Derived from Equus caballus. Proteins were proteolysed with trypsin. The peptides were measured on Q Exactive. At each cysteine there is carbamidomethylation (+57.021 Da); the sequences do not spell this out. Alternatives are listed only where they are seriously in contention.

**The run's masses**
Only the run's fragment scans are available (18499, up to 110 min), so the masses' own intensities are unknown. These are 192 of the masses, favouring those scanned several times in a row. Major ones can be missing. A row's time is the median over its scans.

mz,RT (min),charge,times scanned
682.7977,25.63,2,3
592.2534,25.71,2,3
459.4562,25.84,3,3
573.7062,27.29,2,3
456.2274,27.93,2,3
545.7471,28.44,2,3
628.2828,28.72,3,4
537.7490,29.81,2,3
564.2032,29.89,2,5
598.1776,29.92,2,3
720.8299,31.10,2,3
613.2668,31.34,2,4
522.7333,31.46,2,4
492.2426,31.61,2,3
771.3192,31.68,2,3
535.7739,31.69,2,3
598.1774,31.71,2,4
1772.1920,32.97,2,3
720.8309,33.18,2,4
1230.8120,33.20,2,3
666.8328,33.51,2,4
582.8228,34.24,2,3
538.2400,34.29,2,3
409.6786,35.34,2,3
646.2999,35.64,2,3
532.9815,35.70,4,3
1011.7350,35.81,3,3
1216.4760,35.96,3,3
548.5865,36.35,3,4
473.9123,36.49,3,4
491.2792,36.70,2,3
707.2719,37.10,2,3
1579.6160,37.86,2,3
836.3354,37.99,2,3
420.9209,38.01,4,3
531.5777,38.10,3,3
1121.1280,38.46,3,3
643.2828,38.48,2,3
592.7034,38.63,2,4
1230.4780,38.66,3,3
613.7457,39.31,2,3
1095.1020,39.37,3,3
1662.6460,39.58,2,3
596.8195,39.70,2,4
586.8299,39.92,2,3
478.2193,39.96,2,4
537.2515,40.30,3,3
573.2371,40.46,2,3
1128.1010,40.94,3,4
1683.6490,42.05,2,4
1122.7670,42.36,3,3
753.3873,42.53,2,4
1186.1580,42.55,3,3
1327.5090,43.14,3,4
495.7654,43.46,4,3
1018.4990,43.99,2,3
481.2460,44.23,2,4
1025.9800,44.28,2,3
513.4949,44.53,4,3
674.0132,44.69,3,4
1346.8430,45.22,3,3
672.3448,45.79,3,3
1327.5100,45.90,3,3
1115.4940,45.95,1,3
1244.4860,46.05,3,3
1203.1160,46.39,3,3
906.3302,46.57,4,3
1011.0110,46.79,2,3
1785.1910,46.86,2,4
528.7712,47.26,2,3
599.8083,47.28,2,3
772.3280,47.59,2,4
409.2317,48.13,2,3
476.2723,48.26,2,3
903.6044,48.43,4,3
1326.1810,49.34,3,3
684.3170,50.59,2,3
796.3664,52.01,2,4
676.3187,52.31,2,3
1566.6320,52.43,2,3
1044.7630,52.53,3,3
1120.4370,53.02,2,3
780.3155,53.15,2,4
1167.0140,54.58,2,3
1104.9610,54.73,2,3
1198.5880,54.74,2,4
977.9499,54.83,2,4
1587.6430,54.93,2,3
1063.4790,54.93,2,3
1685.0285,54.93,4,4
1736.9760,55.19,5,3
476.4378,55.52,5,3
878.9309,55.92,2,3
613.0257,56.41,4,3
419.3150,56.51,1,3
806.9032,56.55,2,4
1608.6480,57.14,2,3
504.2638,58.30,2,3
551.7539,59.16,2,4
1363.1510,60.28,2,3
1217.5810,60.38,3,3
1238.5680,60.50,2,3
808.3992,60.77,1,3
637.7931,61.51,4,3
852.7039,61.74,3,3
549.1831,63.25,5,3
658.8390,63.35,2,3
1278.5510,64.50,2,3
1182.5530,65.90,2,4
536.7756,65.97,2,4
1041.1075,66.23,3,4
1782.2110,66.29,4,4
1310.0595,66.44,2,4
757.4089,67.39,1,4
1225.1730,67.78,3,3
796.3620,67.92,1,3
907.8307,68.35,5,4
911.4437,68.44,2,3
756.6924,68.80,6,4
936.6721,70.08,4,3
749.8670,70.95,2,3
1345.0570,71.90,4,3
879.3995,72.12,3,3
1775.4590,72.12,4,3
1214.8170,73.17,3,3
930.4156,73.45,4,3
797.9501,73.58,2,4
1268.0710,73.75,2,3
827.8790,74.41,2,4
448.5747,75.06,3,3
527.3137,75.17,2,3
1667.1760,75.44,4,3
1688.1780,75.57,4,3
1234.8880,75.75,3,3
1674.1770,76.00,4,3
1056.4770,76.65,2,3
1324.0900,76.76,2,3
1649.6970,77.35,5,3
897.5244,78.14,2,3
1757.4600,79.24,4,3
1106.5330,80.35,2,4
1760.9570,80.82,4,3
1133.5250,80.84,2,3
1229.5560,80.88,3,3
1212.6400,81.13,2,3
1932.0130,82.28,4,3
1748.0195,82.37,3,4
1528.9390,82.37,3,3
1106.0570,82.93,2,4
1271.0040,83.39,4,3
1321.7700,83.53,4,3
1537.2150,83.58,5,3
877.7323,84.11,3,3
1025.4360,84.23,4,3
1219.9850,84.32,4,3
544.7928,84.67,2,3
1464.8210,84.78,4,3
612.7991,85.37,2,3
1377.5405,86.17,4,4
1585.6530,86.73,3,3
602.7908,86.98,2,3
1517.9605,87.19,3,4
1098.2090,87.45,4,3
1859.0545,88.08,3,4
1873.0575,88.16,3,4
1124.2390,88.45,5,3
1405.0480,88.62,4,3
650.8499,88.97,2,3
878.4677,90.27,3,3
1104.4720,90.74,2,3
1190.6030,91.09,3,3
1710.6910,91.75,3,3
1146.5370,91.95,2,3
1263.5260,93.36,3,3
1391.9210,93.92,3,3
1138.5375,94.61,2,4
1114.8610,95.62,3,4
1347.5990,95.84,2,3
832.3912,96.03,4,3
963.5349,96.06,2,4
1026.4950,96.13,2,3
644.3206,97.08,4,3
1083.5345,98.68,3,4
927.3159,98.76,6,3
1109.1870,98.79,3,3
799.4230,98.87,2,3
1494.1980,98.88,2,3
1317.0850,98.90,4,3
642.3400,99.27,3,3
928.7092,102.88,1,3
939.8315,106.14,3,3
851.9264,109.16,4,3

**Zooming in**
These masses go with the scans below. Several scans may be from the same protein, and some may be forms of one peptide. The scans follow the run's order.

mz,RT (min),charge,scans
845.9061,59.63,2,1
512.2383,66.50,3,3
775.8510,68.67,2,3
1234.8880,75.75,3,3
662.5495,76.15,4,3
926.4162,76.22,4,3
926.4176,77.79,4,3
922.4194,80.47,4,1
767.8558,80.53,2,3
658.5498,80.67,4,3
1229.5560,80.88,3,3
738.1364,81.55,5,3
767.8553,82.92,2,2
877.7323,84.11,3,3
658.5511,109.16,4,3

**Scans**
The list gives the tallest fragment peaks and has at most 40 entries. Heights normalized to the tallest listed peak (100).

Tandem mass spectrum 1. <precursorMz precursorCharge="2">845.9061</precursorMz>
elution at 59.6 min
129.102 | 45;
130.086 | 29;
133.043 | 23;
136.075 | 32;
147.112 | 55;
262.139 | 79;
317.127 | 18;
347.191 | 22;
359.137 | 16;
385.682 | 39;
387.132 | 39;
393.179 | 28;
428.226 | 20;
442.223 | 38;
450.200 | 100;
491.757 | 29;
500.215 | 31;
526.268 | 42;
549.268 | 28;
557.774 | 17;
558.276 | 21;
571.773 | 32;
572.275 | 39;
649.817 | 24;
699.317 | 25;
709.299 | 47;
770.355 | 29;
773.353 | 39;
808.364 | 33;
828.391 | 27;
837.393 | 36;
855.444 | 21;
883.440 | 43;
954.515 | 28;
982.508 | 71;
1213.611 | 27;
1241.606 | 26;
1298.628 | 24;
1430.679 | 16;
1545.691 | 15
Ion assignments: 129.102 -> y1-H2O; 130.086 -> y1-NH3; 133.043 -> imm. C(cam); 147.112 -> y1; 262.139 -> y2; 317.127 -> int CVG; 393.179 -> y3; 442.223 -> b7++; 450.200 -> y4; 491.757 -> b8++; 549.268 -> y5; 571.773 -> b9++; 572.275 -> b9++ M+1; 649.817 -> b11++; 699.317 -> b5; 709.299 -> y6; 770.355 -> b6; 808.364 -> y7; 837.393 -> prec-NH3++; 855.444 -> a7; 883.440 -> b7; 954.515 -> a8; 982.508 -> b8; 1213.611 -> a10; 1241.606 -> b10; 1298.628 -> b11
Putative peptide: REFHEAIVCVGMDK
Reliability: 0.99
From: Lipocalin/cytosolic fatty-acid binding domain-containing protein (LOC100050100, A0A9L0RPN5)

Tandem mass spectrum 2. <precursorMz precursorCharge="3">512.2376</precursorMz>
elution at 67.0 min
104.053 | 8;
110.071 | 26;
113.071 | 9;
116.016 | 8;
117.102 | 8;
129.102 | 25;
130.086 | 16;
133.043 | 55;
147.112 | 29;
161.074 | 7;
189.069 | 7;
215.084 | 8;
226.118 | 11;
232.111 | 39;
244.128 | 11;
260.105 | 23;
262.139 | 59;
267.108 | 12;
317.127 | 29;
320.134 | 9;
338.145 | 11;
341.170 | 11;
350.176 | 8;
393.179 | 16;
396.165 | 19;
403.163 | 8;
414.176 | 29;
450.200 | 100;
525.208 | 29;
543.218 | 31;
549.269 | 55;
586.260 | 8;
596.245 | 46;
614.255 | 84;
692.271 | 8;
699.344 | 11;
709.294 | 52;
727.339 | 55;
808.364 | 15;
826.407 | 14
Compared with scan 1, this peptide measures about 156.11 Da lighter. Recurring here: scan 1's y1, y2, y3, y4, y5, y6 and y7. Shifted by that mass: that scan's b5 to 543.218 (b4 here), b6 to 614.255 (b5 here), b7 to 727.339 (b6 here), b8 to 826.407 (b7 here).
Ion assignments: 104.053 -> imm. M; 110.071 -> imm. H; 129.102 -> y1-H2O; 130.086 -> y1-NH3; 133.043 -> imm. C(cam); 147.112 -> y1; 161.074 -> int GM-CO; 189.069 -> int GM; 232.111 -> int VC-CO; 244.128 -> y2-H2O; 260.105 -> int VC; 262.139 -> y2; 267.108 -> int HE; 317.127 -> int CVG; 320.134 -> int HEA-H2O; 338.145 -> int HEA; 393.179 -> y3; 396.165 -> b3-H2O; 403.163 -> int VGMD; 414.176 -> b3; 450.200 -> y4; 525.208 -> b4-H2O; 543.218 -> b4; 549.269 -> y5; 586.260 -> a5; 596.245 -> b5-H2O; 614.255 -> b5; 692.271 -> y6-NH3; 699.344 -> a6; 709.294 -> y6; 727.339 -> b6; 808.364 -> y7; 826.407 -> b7
Putative peptide: EFHEAIVCVGMDK
Reliability: 0.99
From: Lipocalin/cytosolic fatty-acid binding domain-containing protein (LOC100050100, A0A9L0RPN5)

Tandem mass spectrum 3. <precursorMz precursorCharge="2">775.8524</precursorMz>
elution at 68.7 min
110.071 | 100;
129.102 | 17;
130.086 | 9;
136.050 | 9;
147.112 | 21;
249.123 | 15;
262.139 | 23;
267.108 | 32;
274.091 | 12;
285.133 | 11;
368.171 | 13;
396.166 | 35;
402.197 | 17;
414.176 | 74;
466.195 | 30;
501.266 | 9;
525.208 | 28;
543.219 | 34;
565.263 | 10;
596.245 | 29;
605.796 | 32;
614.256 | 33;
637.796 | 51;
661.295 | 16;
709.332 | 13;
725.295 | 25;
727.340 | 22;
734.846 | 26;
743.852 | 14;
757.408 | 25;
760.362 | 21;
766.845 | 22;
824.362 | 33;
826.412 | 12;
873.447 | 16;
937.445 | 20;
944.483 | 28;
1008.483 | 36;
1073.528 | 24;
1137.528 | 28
Compared with scan 2, this peptide measures about 16.00 Da heavier. Shared peaks include scan 2's b3, b4, b5, b6, b7, y1 and y2. Shifted by that mass: scan 2's y4 to 466.195, y5 to 565.263, y6 to 725.295, y7 to 824.362.
Ion assignments: 110.071 -> imm. H; 129.102 -> y1-H2O; 130.086 -> y1-NH3; 147.112 -> y1; 249.123 -> a2; 262.139 -> y2; 267.108 -> int HE; 285.133 -> int FH; 396.166 -> b3-H2O; 402.197 -> y4-CH4SO; 414.176 -> b3; 466.195 -> y4; 501.266 -> y5-CH4SO; 525.208 -> b4-H2O; 543.219 -> b4; 565.263 -> y5; 596.245 -> b5-H2O; 605.796 -> y11-CH4SO++; 614.256 -> b5; 637.796 -> y11++; 661.295 -> y6-CH4SO; 709.332 -> b6-H2O; 725.295 -> y6; 727.340 -> b6; 743.852 -> prec-CH4SO++; 760.362 -> y7-CH4SO; 766.845 -> prec-H2O++; 824.362 -> y7; 826.412 -> b7; 873.447 -> y8-CH4SO; 937.445 -> y8; 944.483 -> y9-CH4SO; 1008.483 -> y9; 1073.528 -> y10-CH4SO; 1137.528 -> y10
Putative peptide: EFHEAIVCVGM(ox)DK
Reliability: 0.99
From: Lipocalin/cytosolic fatty-acid binding domain-containing protein (LOC100050100, A0A9L0RPN5)

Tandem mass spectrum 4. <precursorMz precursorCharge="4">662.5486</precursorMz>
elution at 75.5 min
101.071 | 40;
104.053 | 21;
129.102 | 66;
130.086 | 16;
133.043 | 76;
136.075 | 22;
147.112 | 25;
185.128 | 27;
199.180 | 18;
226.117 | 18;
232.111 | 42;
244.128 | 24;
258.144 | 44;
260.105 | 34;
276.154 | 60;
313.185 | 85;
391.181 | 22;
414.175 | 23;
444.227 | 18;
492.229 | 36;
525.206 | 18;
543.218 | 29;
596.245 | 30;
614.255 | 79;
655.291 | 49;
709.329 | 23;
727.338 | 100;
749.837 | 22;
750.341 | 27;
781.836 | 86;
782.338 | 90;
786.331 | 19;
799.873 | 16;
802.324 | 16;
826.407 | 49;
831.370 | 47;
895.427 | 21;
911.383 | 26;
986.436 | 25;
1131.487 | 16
Compared with scan 3, the neutral mass is about 1096.48 Da heavier. Shared peaks include scan 3's b3, b4, b5, b6, b7 and y1.
Ion assignments: 104.053 -> imm. M; 129.102 -> y1-H2O; 130.086 -> y1-NH3; 133.043 -> imm. C(cam); 136.075 -> imm. Y; 147.112 -> y1; 185.128 -> int AI; 232.111 -> int VC-CO; 244.128 -> int DK; 258.144 -> y2-H2O; 260.105 -> int VC; 276.154 -> y2; 391.181 -> y3; 414.175 -> b3; 444.227 -> int AIVC; 492.229 -> y4; 525.206 -> b4-H2O; 543.218 -> b4; 596.245 -> b5-H2O; 614.255 -> b5; 655.291 -> y5; 709.329 -> b6-H2O; 727.338 -> b6; 749.837 -> b13-H2O++; 750.341 -> b13-NH3++; 781.836 -> y13++; 782.338 -> y13++ M+1; 802.324 -> y6; 826.407 -> b7; 831.370 -> y14++; 911.383 -> y15++; 986.436 -> b8; 1131.487 -> y9
Putative peptide: EFHEAIVCVGMDKSEIM(ox)YTDEK
Reliability: 0.85
Competing matches: EFHEAIVCVGM(ox)DKSEIMYTDEK, 0.10
From: Lipocalin/cytosolic fatty-acid binding domain-containing protein (LOC100050100, A0A9L0RPN5)

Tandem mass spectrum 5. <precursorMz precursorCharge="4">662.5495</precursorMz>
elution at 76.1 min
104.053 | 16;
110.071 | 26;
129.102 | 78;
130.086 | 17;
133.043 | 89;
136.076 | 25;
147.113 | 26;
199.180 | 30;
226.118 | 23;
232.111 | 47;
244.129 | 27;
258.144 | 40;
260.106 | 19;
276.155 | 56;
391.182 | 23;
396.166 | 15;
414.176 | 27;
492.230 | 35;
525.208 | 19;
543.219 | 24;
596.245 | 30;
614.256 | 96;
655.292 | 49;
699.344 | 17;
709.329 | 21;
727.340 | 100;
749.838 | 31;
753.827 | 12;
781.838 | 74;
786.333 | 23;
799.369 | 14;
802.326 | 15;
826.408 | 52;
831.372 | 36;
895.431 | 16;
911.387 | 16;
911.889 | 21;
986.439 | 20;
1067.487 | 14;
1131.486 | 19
Same precursor as scan 4. Shared peaks include that scan's y3, y4, y5, y6, y9, y13++, y14++ and y15++.
Ion assignments: 104.053 -> imm. M; 110.071 -> imm. H; 129.102 -> y1-H2O; 130.086 -> y1-NH3; 133.043 -> imm. C(cam); 136.076 -> imm. Y; 147.113 -> y1; 232.111 -> int VC-CO; 244.129 -> int DK; 258.144 -> y2-H2O; 260.106 -> int VC; 276.155 -> y2; 391.182 -> y3; 396.166 -> b3-H2O; 414.176 -> b3; 492.230 -> y4; 525.208 -> b4-H2O; 543.219 -> b4; 596.245 -> b5-H2O; 614.256 -> b5; 655.292 -> y5; 699.344 -> a6; 709.329 -> b6-H2O; 727.340 -> b6; 749.838 -> b13-H2O++; 781.838 -> y13++; 799.369 -> y14-CH4SO++; 802.326 -> y6; 826.408 -> b7; 831.372 -> y14++; 911.387 -> y15++; 911.889 -> y15++ M+1; 986.439 -> b8; 1067.487 -> b9-H2O; 1131.486 -> y9
Putative peptide: EFHEAIVCVGMDKSEIM(ox)YTDEK
Reliability: 0.95
Competing matches: EFHEAIVCVGM(ox)DKSEIMYTDEK, 0.05
From: Lipocalin/cytosolic fatty-acid binding domain-containing protein (LOC100050100, A0A9L0RPN5)

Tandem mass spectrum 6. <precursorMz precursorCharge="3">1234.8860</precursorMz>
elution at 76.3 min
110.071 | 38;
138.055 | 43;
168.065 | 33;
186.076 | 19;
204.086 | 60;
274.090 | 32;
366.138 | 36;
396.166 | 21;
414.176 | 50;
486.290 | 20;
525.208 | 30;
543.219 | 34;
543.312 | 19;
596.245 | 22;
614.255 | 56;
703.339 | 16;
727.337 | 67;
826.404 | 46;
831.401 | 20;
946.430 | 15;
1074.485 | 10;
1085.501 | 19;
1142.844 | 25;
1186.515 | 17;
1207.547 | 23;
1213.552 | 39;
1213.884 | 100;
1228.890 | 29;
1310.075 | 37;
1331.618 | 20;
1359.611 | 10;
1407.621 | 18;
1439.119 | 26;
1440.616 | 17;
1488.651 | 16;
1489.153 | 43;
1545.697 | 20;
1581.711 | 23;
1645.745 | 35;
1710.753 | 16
Against scan 5, the neutral mass is about 1055.47 Da heavier. Recurring here: that scan's b3, b4, b5, b6 and b7. Moved by the same mass, divided by the ion's charge: scan 5's y2 to 1331.618 (y11 here), y5 to 1710.753 (y14 here), y15++ to 1439.119 (y24++ here).
Ion assignments: 110.071 -> imm. H; 396.166 -> b3-H2O; 414.176 -> b3; 486.290 -> y4; 525.208 -> b4-H2O; 543.219 -> b4; 543.312 -> y5; 596.245 -> b5-H2O; 614.255 -> b5; 703.339 -> y6; 727.337 -> b6; 826.404 -> b7; 831.401 -> y7; 946.430 -> y8; 1074.485 -> y9; 1085.501 -> b9; 1142.844 -> y29+++; 1186.515 -> b20++; 1207.547 -> y20++; 1213.552 -> prec-CH4SO+++; 1213.884 -> prec-CH4SO+++ M+1; 1228.890 -> prec-H2O+++; 1331.618 -> y11; 1439.119 -> y24++; 1488.651 -> y25++; 1489.153 -> y25++ M+1; 1710.753 -> y14
Putative peptide: EFHEAIVCVGM(ox)DKSEIMYTDEKQDQCGPLEK
Reliability: 0.60
Competing matches: EFHEAIVCVGMDKSEIM(ox)YTDEKQDQCGPLEK, 0.35
From: Lipocalin/cytosolic fatty-acid binding domain-containing protein (LOC100050100, A0A9L0RPN5)

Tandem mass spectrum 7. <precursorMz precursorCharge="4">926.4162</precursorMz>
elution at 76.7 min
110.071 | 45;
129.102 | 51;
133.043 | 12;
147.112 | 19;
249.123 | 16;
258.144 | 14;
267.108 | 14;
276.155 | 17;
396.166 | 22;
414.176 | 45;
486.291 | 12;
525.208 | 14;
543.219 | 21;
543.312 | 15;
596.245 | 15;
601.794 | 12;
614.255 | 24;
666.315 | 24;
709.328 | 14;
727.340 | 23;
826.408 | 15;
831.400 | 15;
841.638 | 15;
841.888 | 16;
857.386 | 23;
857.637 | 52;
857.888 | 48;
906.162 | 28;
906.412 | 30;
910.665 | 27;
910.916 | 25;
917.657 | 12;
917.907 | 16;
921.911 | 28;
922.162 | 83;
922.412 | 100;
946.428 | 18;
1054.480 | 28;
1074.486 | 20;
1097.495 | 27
Compared with scan 5, this peptide measures about 1055.47 Da heavier. Shared peaks include scan 5's b3, b4, b5, b6, b7, y1 and y2.
Ion assignments: 110.071 -> imm. H; 129.102 -> y1-H2O; 133.043 -> imm. C(cam); 147.112 -> y1; 249.123 -> a2; 258.144 -> y2-H2O; 267.108 -> int HE; 276.155 -> y2; 396.166 -> b3-H2O; 414.176 -> b3; 486.291 -> y4; 525.208 -> b4-H2O; 543.219 -> b4; 543.312 -> y5; 596.245 -> b5-H2O; 601.794 -> y10++; 614.255 -> b5; 666.315 -> y11++; 709.328 -> b6-H2O; 727.340 -> b6; 826.408 -> b7; 831.400 -> y7; 857.386 -> y29++++; 857.637 -> y29++++ M+1; 857.888 -> b15-H2O++; 906.412 -> y23+++; 921.911 -> prec-H2O++++; 922.162 -> prec-NH3++++; 922.412 -> prec-NH3++++ M+1; 946.428 -> y8; 1074.486 -> y9
Putative peptide: EFHEAIVCVGMDKSEIM(ox)YTDEKQDQCGPLEK
Reliability: 0.55
Competing matches: EFHEAIVCVGM(ox)DKSEIMYTDEKQDQCGPLEK, 0.45
From: Lipocalin/cytosolic fatty-acid binding domain-containing protein (LOC100050100, A0A9L0RPN5)

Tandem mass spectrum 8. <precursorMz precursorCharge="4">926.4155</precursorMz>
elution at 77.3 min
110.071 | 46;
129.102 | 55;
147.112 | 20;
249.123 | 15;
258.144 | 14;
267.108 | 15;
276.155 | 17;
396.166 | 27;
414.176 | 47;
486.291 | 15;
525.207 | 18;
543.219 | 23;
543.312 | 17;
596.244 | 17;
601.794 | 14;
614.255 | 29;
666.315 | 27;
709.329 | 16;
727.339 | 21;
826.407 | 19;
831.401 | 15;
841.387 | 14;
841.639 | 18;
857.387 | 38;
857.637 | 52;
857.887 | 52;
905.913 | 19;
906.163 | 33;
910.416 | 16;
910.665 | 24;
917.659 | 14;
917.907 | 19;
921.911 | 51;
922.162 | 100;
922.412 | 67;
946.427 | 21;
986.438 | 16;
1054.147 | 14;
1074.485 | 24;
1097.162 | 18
Relative to scan 5, this peptide measures about 1055.46 Da heavier. The peaks in common include that scan's b3, b4, b5, b6, b7, b8, y1 and y2.
Ion assignments: 110.071 -> imm. H; 129.102 -> y1-H2O; 147.112 -> y1; 249.123 -> a2; 258.144 -> y2-H2O; 267.108 -> int HE; 276.155 -> y2; 396.166 -> b3-H2O; 414.176 -> b3; 486.291 -> y4; 525.207 -> b4-H2O; 543.219 -> b4; 543.312 -> y5; 596.244 -> b5-H2O; 601.794 -> y10++; 614.255 -> b5; 666.315 -> y11++; 709.329 -> b6-H2O; 727.339 -> b6; 826.407 -> b7; 831.401 -> y7; 857.387 -> y29++++; 857.637 -> y29++++ M+1; 857.887 -> b15-H2O++; 910.416 -> prec-CH4SO++++; 910.665 -> prec-CH4SO++++ M+1; 921.911 -> prec-H2O++++; 922.162 -> prec-NH3++++; 922.412 -> prec-NH3++++ M+1; 946.427 -> y8; 986.438 -> b8; 1054.147 -> y27+++; 1074.485 -> y9; 1097.162 -> y28+++
Putative peptide: EFHEAIVCVGMDKSEIM(ox)YTDEKQDQCGPLEK
Reliability: 0.55
Competing matches: EFHEAIVCVGM(ox)DKSEIMYTDEKQDQCGPLEK, 0.40
From: Lipocalin/cytosolic fatty-acid binding domain-containing protein (LOC100050100, A0A9L0RPN5)

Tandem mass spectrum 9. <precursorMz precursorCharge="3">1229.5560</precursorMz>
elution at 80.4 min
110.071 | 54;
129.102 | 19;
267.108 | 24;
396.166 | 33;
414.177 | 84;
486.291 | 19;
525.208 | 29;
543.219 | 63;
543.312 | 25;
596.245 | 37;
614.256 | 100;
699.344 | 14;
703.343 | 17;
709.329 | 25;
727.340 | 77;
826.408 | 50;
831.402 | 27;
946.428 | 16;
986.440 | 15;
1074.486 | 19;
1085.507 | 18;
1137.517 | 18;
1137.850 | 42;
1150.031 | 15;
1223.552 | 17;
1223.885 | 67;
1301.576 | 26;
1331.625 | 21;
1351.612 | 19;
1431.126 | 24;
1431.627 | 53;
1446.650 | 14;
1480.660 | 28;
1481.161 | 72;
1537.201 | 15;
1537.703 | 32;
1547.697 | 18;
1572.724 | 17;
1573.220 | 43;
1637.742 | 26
Relative to scan 2, this peptide measures about 2151.96 Da heavier. Recurring here: scan 2's b3, b4, b5, b6 and b7.
Ion assignments: 110.071 -> imm. H; 129.102 -> y1-H2O; 267.108 -> int HE; 396.166 -> b3-H2O; 414.177 -> b3; 486.291 -> y4; 525.208 -> b4-H2O; 543.219 -> b4; 543.312 -> y5; 596.245 -> b5-H2O; 614.256 -> b5; 699.344 -> a6; 703.343 -> y6; 709.329 -> b6-H2O; 727.340 -> b6; 826.408 -> b7; 831.402 -> y7; 946.428 -> y8; 986.440 -> b8; 1074.486 -> y9; 1085.507 -> b9; 1137.517 -> y29+++; 1137.850 -> y29+++ M+1; 1150.031 -> y19++; 1223.552 -> prec-H2O+++; 1223.885 -> prec-NH3+++; 1301.576 -> y22++; 1331.625 -> y11; 1431.126 -> y24++; 1431.627 -> y24++ M+1; 1446.650 -> y12; 1480.660 -> y25++; 1481.161 -> y25++ M+1; 1537.201 -> y26++; 1537.703 -> y26++ M+1; 1547.697 -> y13; 1572.724 -> y27++; 1573.220 -> y27++ M+1
Putative peptide: EFHEAIVCVGMDKSEIMYTDEKQDQCGPLEK
Reliability: 0.99
From: Lipocalin/cytosolic fatty-acid binding domain-containing protein (LOC100050100, A0A9L0RPN5)

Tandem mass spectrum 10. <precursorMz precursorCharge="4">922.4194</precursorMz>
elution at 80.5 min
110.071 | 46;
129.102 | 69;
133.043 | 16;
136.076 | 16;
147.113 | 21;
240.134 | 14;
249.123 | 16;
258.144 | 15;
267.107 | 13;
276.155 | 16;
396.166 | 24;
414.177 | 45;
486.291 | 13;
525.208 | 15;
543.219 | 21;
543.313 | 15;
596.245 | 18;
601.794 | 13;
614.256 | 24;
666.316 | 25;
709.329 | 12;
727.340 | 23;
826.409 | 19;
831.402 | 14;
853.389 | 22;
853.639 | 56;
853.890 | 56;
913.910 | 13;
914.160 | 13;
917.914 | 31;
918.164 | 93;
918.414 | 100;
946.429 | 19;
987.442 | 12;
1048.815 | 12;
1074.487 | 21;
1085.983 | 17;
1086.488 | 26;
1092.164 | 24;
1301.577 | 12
Same neutral mass as scan 9, in a different charge state and at about the same time. The peaks in common include that scan's b6, b7, y4, y5, y7, y8, y9 and y22++.
Ion assignments: 110.071 -> imm. H; 129.102 -> y1-H2O; 133.043 -> imm. C(cam); 136.076 -> imm. Y; 147.113 -> y1; 249.123 -> a2; 258.144 -> y2-H2O; 267.107 -> int HE; 276.155 -> y2; 396.166 -> b3-H2O; 414.177 -> b3; 486.291 -> y4; 525.208 -> b4-H2O; 543.219 -> b4; 543.313 -> y5; 596.245 -> b5-H2O; 601.794 -> y10++; 614.256 -> b5; 666.316 -> y11++; 709.329 -> b6-H2O; 727.340 -> b6; 826.409 -> b7; 831.402 -> y7; 853.389 -> y29++++; 853.639 -> y29++++ M+1; 853.890 -> y29++++ M+2; 917.914 -> prec-H2O++++; 918.164 -> prec-NH3++++; 918.414 -> prec-NH3++++ M+1; 946.429 -> y8; 987.442 -> y25+++; 1048.815 -> y27+++; 1074.487 -> y9; 1085.983 -> y18++; 1086.488 -> y18++ M+1; 1301.577 -> y22++
Putative peptide: EFHEAIVCVGMDKSEIMYTDEKQDQCGPLEK
Reliability: 0.99
From: Lipocalin/cytosolic fatty-acid binding domain-containing protein (LOC100050100, A0A9L0RPN5)

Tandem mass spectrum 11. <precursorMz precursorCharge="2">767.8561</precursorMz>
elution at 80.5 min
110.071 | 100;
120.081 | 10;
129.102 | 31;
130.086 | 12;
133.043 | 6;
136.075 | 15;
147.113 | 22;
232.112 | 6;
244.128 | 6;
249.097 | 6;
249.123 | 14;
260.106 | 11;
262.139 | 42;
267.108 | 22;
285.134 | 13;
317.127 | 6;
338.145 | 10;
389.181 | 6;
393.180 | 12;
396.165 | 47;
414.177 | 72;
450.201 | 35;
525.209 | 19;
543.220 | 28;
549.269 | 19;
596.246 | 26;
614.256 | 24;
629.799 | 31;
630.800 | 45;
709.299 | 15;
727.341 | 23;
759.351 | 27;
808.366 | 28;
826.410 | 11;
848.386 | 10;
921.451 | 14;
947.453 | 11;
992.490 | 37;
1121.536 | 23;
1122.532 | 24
The same neutral mass as scan 2, at another charge, but 14 min later. The peaks in common include that scan's b7, y1, y2, y3, y4, y5, y6 and y7.
Ion assignments: 110.071 -> imm. H; 120.081 -> imm. F; 129.102 -> y1-H2O; 130.086 -> y1-NH3; 133.043 -> imm. C(cam); 147.113 -> y1; 232.112 -> int VC-CO; 244.128 -> y2-H2O; 249.097 -> int HE-H2O; 249.123 -> a2; 260.106 -> int VC; 262.139 -> y2; 267.108 -> int HE; 285.134 -> int FH; 317.127 -> int CVG; 338.145 -> int HEA; 393.180 -> y3; 396.165 -> b3-H2O; 414.177 -> b3; 450.201 -> y4; 525.209 -> b4-H2O; 543.220 -> b4; 549.269 -> y5; 596.246 -> b5-H2O; 614.256 -> b5; 629.799 -> y11++; 709.299 -> y6; 727.341 -> b6; 808.366 -> y7; 826.410 -> b7; 921.451 -> y8; 992.490 -> y9; 1121.536 -> y10; 1122.532 -> y10 M+1
Putative peptide: EFHEAIVCVGMDK
Reliability: 0.99
From: Lipocalin/cytosolic fatty-acid binding domain-containing protein (LOC100050100, A0A9L0RPN5)

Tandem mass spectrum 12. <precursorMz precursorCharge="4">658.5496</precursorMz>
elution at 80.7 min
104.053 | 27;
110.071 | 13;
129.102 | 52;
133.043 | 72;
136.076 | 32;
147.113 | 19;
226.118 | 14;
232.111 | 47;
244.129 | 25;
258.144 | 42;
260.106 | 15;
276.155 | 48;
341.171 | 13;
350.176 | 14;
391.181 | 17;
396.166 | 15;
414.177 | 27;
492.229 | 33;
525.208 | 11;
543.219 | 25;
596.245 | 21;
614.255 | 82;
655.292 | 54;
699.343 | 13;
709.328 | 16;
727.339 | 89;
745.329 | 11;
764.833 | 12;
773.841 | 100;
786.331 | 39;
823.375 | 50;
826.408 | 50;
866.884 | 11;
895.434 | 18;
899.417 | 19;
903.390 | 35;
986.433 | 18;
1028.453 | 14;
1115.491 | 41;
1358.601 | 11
Against scan 4, the neutral mass is about 16.00 Da lighter. Shared peaks include scan 4's b6, b7, b8, y1, y2, y3, y4 and y5. Shifted by that mass, divided by the ion's charge: scan 4's y6 to 786.331, y9 to 1115.491, y13++ to 773.841, y14++ to 823.375, y15++ to 903.390.
Ion assignments: 104.053 -> imm. M; 110.071 -> imm. H; 129.102 -> y1-H2O; 133.043 -> imm. C(cam); 136.076 -> imm. Y; 147.113 -> y1; 232.111 -> int VC-CO; 244.129 -> int DK; 258.144 -> y2-H2O; 260.106 -> int VC; 276.155 -> y2; 391.181 -> y3; 396.166 -> b3-H2O; 414.177 -> b3; 492.229 -> y4; 525.208 -> b4-H2O; 543.219 -> b4; 596.245 -> b5-H2O; 614.255 -> b5; 655.292 -> y5; 699.343 -> a6; 709.328 -> b6-H2O; 727.339 -> b6; 745.329 -> y12++; 764.833 -> y13-H2O++; 773.841 -> y13++; 786.331 -> y6; 823.375 -> y14++; 826.408 -> b7; 866.884 -> b15++; 899.417 -> y7; 903.390 -> y15++; 986.433 -> b8; 1028.453 -> y8; 1115.491 -> y9; 1358.601 -> y11
Putative peptide: EFHEAIVCVGMDKSEIMYTDEK
Reliability: 0.99
From: Lipocalin/cytosolic fatty-acid binding domain-containing protein (LOC100050100, A0A9L0RPN5)

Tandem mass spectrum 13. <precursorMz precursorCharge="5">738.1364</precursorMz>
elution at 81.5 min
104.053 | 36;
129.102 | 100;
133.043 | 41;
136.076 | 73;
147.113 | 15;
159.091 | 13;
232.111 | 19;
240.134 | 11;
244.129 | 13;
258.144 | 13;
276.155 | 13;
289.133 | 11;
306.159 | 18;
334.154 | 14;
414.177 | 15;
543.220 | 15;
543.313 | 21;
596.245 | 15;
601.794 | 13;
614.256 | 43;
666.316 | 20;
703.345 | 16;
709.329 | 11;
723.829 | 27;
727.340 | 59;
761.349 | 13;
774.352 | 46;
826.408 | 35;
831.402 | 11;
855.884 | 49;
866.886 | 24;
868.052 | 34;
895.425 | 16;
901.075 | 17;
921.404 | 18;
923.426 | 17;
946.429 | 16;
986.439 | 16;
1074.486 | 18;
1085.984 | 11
The same neutral mass as scan 9, in a different charge state. Recurring here: that scan's b6, b7, b8, y5, y6, y7, y8 and y9.
Ion assignments: 104.053 -> imm. M; 129.102 -> y1-H2O; 133.043 -> imm. C(cam); 136.076 -> imm. Y; 147.113 -> y1; 244.129 -> int DK; 258.144 -> y2-H2O; 276.155 -> y2; 414.177 -> b3; 543.220 -> b4; 543.313 -> y5; 596.245 -> b5-H2O; 601.794 -> y10++; 614.256 -> b5; 666.316 -> y11++; 703.345 -> y6; 709.329 -> b6-H2O; 723.829 -> y12++; 727.340 -> b6; 774.352 -> y13++; 826.408 -> b7; 831.402 -> y7; 855.884 -> y14++; 866.886 -> b15++; 868.052 -> y22+++; 901.075 -> y23+++; 921.404 -> y15++; 923.426 -> b16++; 946.429 -> y8; 986.439 -> b8; 1074.486 -> y9; 1085.984 -> y18++
Putative peptide: EFHEAIVCVGMDKSEIMYTDEKQDQCGPLEK
Reliability: 0.99
From: Lipocalin/cytosolic fatty-acid binding domain-containing protein (LOC100050100, A0A9L0RPN5)

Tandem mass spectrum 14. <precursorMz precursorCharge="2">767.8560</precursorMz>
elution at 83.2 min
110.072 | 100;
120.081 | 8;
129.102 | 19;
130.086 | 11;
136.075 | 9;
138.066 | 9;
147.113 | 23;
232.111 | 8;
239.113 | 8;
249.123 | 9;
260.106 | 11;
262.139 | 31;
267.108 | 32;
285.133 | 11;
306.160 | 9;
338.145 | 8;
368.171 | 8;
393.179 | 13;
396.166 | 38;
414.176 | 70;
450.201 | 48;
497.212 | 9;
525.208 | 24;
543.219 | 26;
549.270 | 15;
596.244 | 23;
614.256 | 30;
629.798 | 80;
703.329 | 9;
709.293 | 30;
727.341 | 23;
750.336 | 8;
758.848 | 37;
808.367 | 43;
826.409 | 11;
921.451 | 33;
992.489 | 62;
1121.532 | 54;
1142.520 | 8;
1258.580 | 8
The same precursor as scan 11, but 3 min later. The peaks in common include that scan's y4, y5, y6, y7, y8, y9, y10 and y11++.
Ion assignments: 110.072 -> imm. H; 120.081 -> imm. F; 129.102 -> y1-H2O; 130.086 -> y1-NH3; 147.113 -> y1; 232.111 -> int VC-CO; 239.113 -> int HE-CO; 249.123 -> a2; 260.106 -> int VC; 262.139 -> y2; 267.108 -> int HE; 285.133 -> int FH; 338.145 -> int HEA; 393.179 -> y3; 396.166 -> b3-H2O; 414.176 -> b3; 450.201 -> y4; 525.208 -> b4-H2O; 543.219 -> b4; 549.270 -> y5; 596.244 -> b5-H2O; 614.256 -> b5; 629.798 -> y11++; 703.329 -> y12++; 709.293 -> y6; 727.341 -> b6; 758.848 -> prec-H2O++; 808.367 -> y7; 826.409 -> b7; 921.451 -> y8; 992.489 -> y9; 1121.532 -> y10; 1142.520 -> b10; 1258.580 -> y11
Putative peptide: EFHEAIVCVGMDK
Reliability: 0.99
From: Lipocalin/cytosolic fatty-acid binding domain-containing protein (LOC100050100, A0A9L0RPN5)

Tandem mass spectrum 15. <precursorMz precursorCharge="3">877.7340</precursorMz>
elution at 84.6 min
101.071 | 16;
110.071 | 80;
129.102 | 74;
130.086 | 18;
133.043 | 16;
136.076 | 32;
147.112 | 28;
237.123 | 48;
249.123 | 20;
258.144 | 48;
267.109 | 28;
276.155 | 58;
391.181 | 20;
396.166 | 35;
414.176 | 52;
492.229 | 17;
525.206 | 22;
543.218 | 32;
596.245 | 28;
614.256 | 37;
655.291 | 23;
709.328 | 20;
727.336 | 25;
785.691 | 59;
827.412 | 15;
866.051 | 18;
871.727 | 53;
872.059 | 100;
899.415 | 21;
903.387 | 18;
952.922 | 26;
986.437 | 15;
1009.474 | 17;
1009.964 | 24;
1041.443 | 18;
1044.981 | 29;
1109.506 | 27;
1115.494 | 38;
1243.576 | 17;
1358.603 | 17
Same neutral mass as scan 12, at another charge, but 4 min later. Shared peaks include scan 12's y2, y3, y4, y5, y7, y9, y11 and y15++.
Ion assignments: 110.071 -> imm. H; 129.102 -> y1-H2O; 130.086 -> y1-NH3; 133.043 -> imm. C(cam); 136.076 -> imm. Y; 147.112 -> y1; 249.123 -> a2; 258.144 -> y2-H2O; 267.109 -> int HE; 276.155 -> y2; 391.181 -> y3; 396.166 -> b3-H2O; 414.176 -> b3; 492.229 -> y4; 525.206 -> b4-H2O; 543.218 -> b4; 596.245 -> b5-H2O; 614.256 -> b5; 655.291 -> y5; 709.328 -> b6-H2O; 727.336 -> b6; 785.691 -> y20+++; 871.727 -> prec-H2O+++; 872.059 -> prec-NH3+++; 899.415 -> y7; 903.387 -> y15++; 952.922 -> y16++; 986.437 -> b8; 1044.981 -> y18++; 1109.506 -> y19++; 1115.494 -> y9; 1243.576 -> y10; 1358.603 -> y11
Putative peptide: EFHEAIVCVGMDKSEIMYTDEK
Reliability: 0.99
From: Lipocalin/cytosolic fatty-acid binding domain-containing protein (LOC100050100, A0A9L0RPN5)

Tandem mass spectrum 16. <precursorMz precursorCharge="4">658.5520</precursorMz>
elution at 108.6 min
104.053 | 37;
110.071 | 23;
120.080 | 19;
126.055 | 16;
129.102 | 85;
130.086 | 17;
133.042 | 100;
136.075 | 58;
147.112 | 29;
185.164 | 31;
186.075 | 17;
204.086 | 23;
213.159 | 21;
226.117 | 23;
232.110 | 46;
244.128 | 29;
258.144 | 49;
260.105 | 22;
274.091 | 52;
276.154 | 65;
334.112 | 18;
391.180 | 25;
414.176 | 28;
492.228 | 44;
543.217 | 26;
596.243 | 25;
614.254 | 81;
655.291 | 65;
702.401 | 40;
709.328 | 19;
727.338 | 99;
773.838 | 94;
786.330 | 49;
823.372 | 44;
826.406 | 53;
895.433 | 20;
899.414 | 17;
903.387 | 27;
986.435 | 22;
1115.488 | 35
The same neutral mass as scan 15, in a different charge state, but 24 min later. The peaks in common include scan 15's y1, y2, y3, y4, y5, y7, y9 and y15++.
Ion assignments: 104.053 -> imm. M; 110.071 -> imm. H; 120.080 -> imm. F; 129.102 -> y1-H2O; 130.086 -> y1-NH3; 133.042 -> imm. C(cam); 136.075 -> imm. Y; 147.112 -> y1; 185.164 -> int IV-CO; 213.159 -> int IV; 232.110 -> int VC-CO; 244.128 -> int DK; 258.144 -> y2-H2O; 260.105 -> int VC; 276.154 -> y2; 391.180 -> y3; 414.176 -> b3; 492.228 -> y4; 543.217 -> b4; 596.243 -> b5-H2O; 614.254 -> b5; 655.291 -> y5; 709.328 -> b6-H2O; 727.338 -> b6; 773.838 -> y13++; 786.330 -> y6; 823.372 -> y14++; 826.406 -> b7; 899.414 -> y7; 903.387 -> y15++; 986.435 -> b8; 1115.488 -> y9
Putative peptide: EFHEAIVCVGMDKSEIMYTDEK
Reliability: 0.99
From: Lipocalin/cytosolic fatty-acid binding domain-containing protein (LOC100050100, A0A9L0RPN5)

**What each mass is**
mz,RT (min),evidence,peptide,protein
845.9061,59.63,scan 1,REFHEAIVCVGMDK,Lipocalin/cytosolic fatty-acid binding domain-containing protein (A0A9L0RPN5)
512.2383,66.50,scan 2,EFHEAIVCVGMDK,Lipocalin/cytosolic fatty-acid binding domain-containing protein (A0A9L0RPN5)
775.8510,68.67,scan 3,EFHEAIVCVGM(ox)DK,Lipocalin/cytosolic fatty-acid binding domain-containing protein (A0A9L0RPN5)
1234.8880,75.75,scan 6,EFHEAIVCVGM(ox)DKSEIMYTDEKQDQCGPLEK (site uncertain),Lipocalin/cytosolic fatty-acid binding domain-containing protein (A0A9L0RPN5)
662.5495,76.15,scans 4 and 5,EFHEAIVCVGMDKSEIM(ox)YTDEK (site uncertain),Lipocalin/cytosolic fatty-acid binding domain-containing protein (A0A9L0RPN5)
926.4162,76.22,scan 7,EFHEAIVCVGMDKSEIM(ox)YTDEKQDQCGPLEK (site uncertain),Lipocalin/cytosolic fatty-acid binding domain-containing protein (A0A9L0RPN5)
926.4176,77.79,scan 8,EFHEAIVCVGMDKSEIM(ox)YTDEKQDQCGPLEK (site uncertain),Lipocalin/cytosolic fatty-acid binding domain-containing protein (A0A9L0RPN5)
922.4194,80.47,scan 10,EFHEAIVCVGMDKSEIMYTDEKQDQCGPLEK,Lipocalin/cytosolic fatty-acid binding domain-containing protein (A0A9L0RPN5)
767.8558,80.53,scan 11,EFHEAIVCVGMDK,Lipocalin/cytosolic fatty-acid binding domain-containing protein (A0A9L0RPN5)
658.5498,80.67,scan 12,EFHEAIVCVGMDKSEIMYTDEK,Lipocalin/cytosolic fatty-acid binding domain-containing protein (A0A9L0RPN5)
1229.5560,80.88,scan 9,EFHEAIVCVGMDKSEIMYTDEKQDQCGPLEK,Lipocalin/cytosolic fatty-acid binding domain-containing protein (A0A9L0RPN5)
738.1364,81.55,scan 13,EFHEAIVCVGMDKSEIMYTDEKQDQCGPLEK,Lipocalin/cytosolic fatty-acid binding domain-containing protein (A0A9L0RPN5)
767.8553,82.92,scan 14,EFHEAIVCVGMDK,Lipocalin/cytosolic fatty-acid binding domain-containing protein (A0A9L0RPN5)
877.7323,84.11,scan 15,EFHEAIVCVGMDKSEIMYTDEK,Lipocalin/cytosolic fatty-acid binding domain-containing protein (A0A9L0RPN5)
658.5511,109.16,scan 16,EFHEAIVCVGMDKSEIMYTDEK,Lipocalin/cytosolic fatty-acid binding domain-containing protein (A0A9L0RPN5)

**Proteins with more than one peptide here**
- Scans 1, 2, 3, 4, 5, 6, 7, 8, 9, 10, 11, 12, 13, 14, 15 and 16: 4 peptides of Lipocalin/cytosolic fatty-acid binding domain-containing protein (LOC100050100, A0A9L0RPN5). These scans cover residues 157-188 of its 201 residues.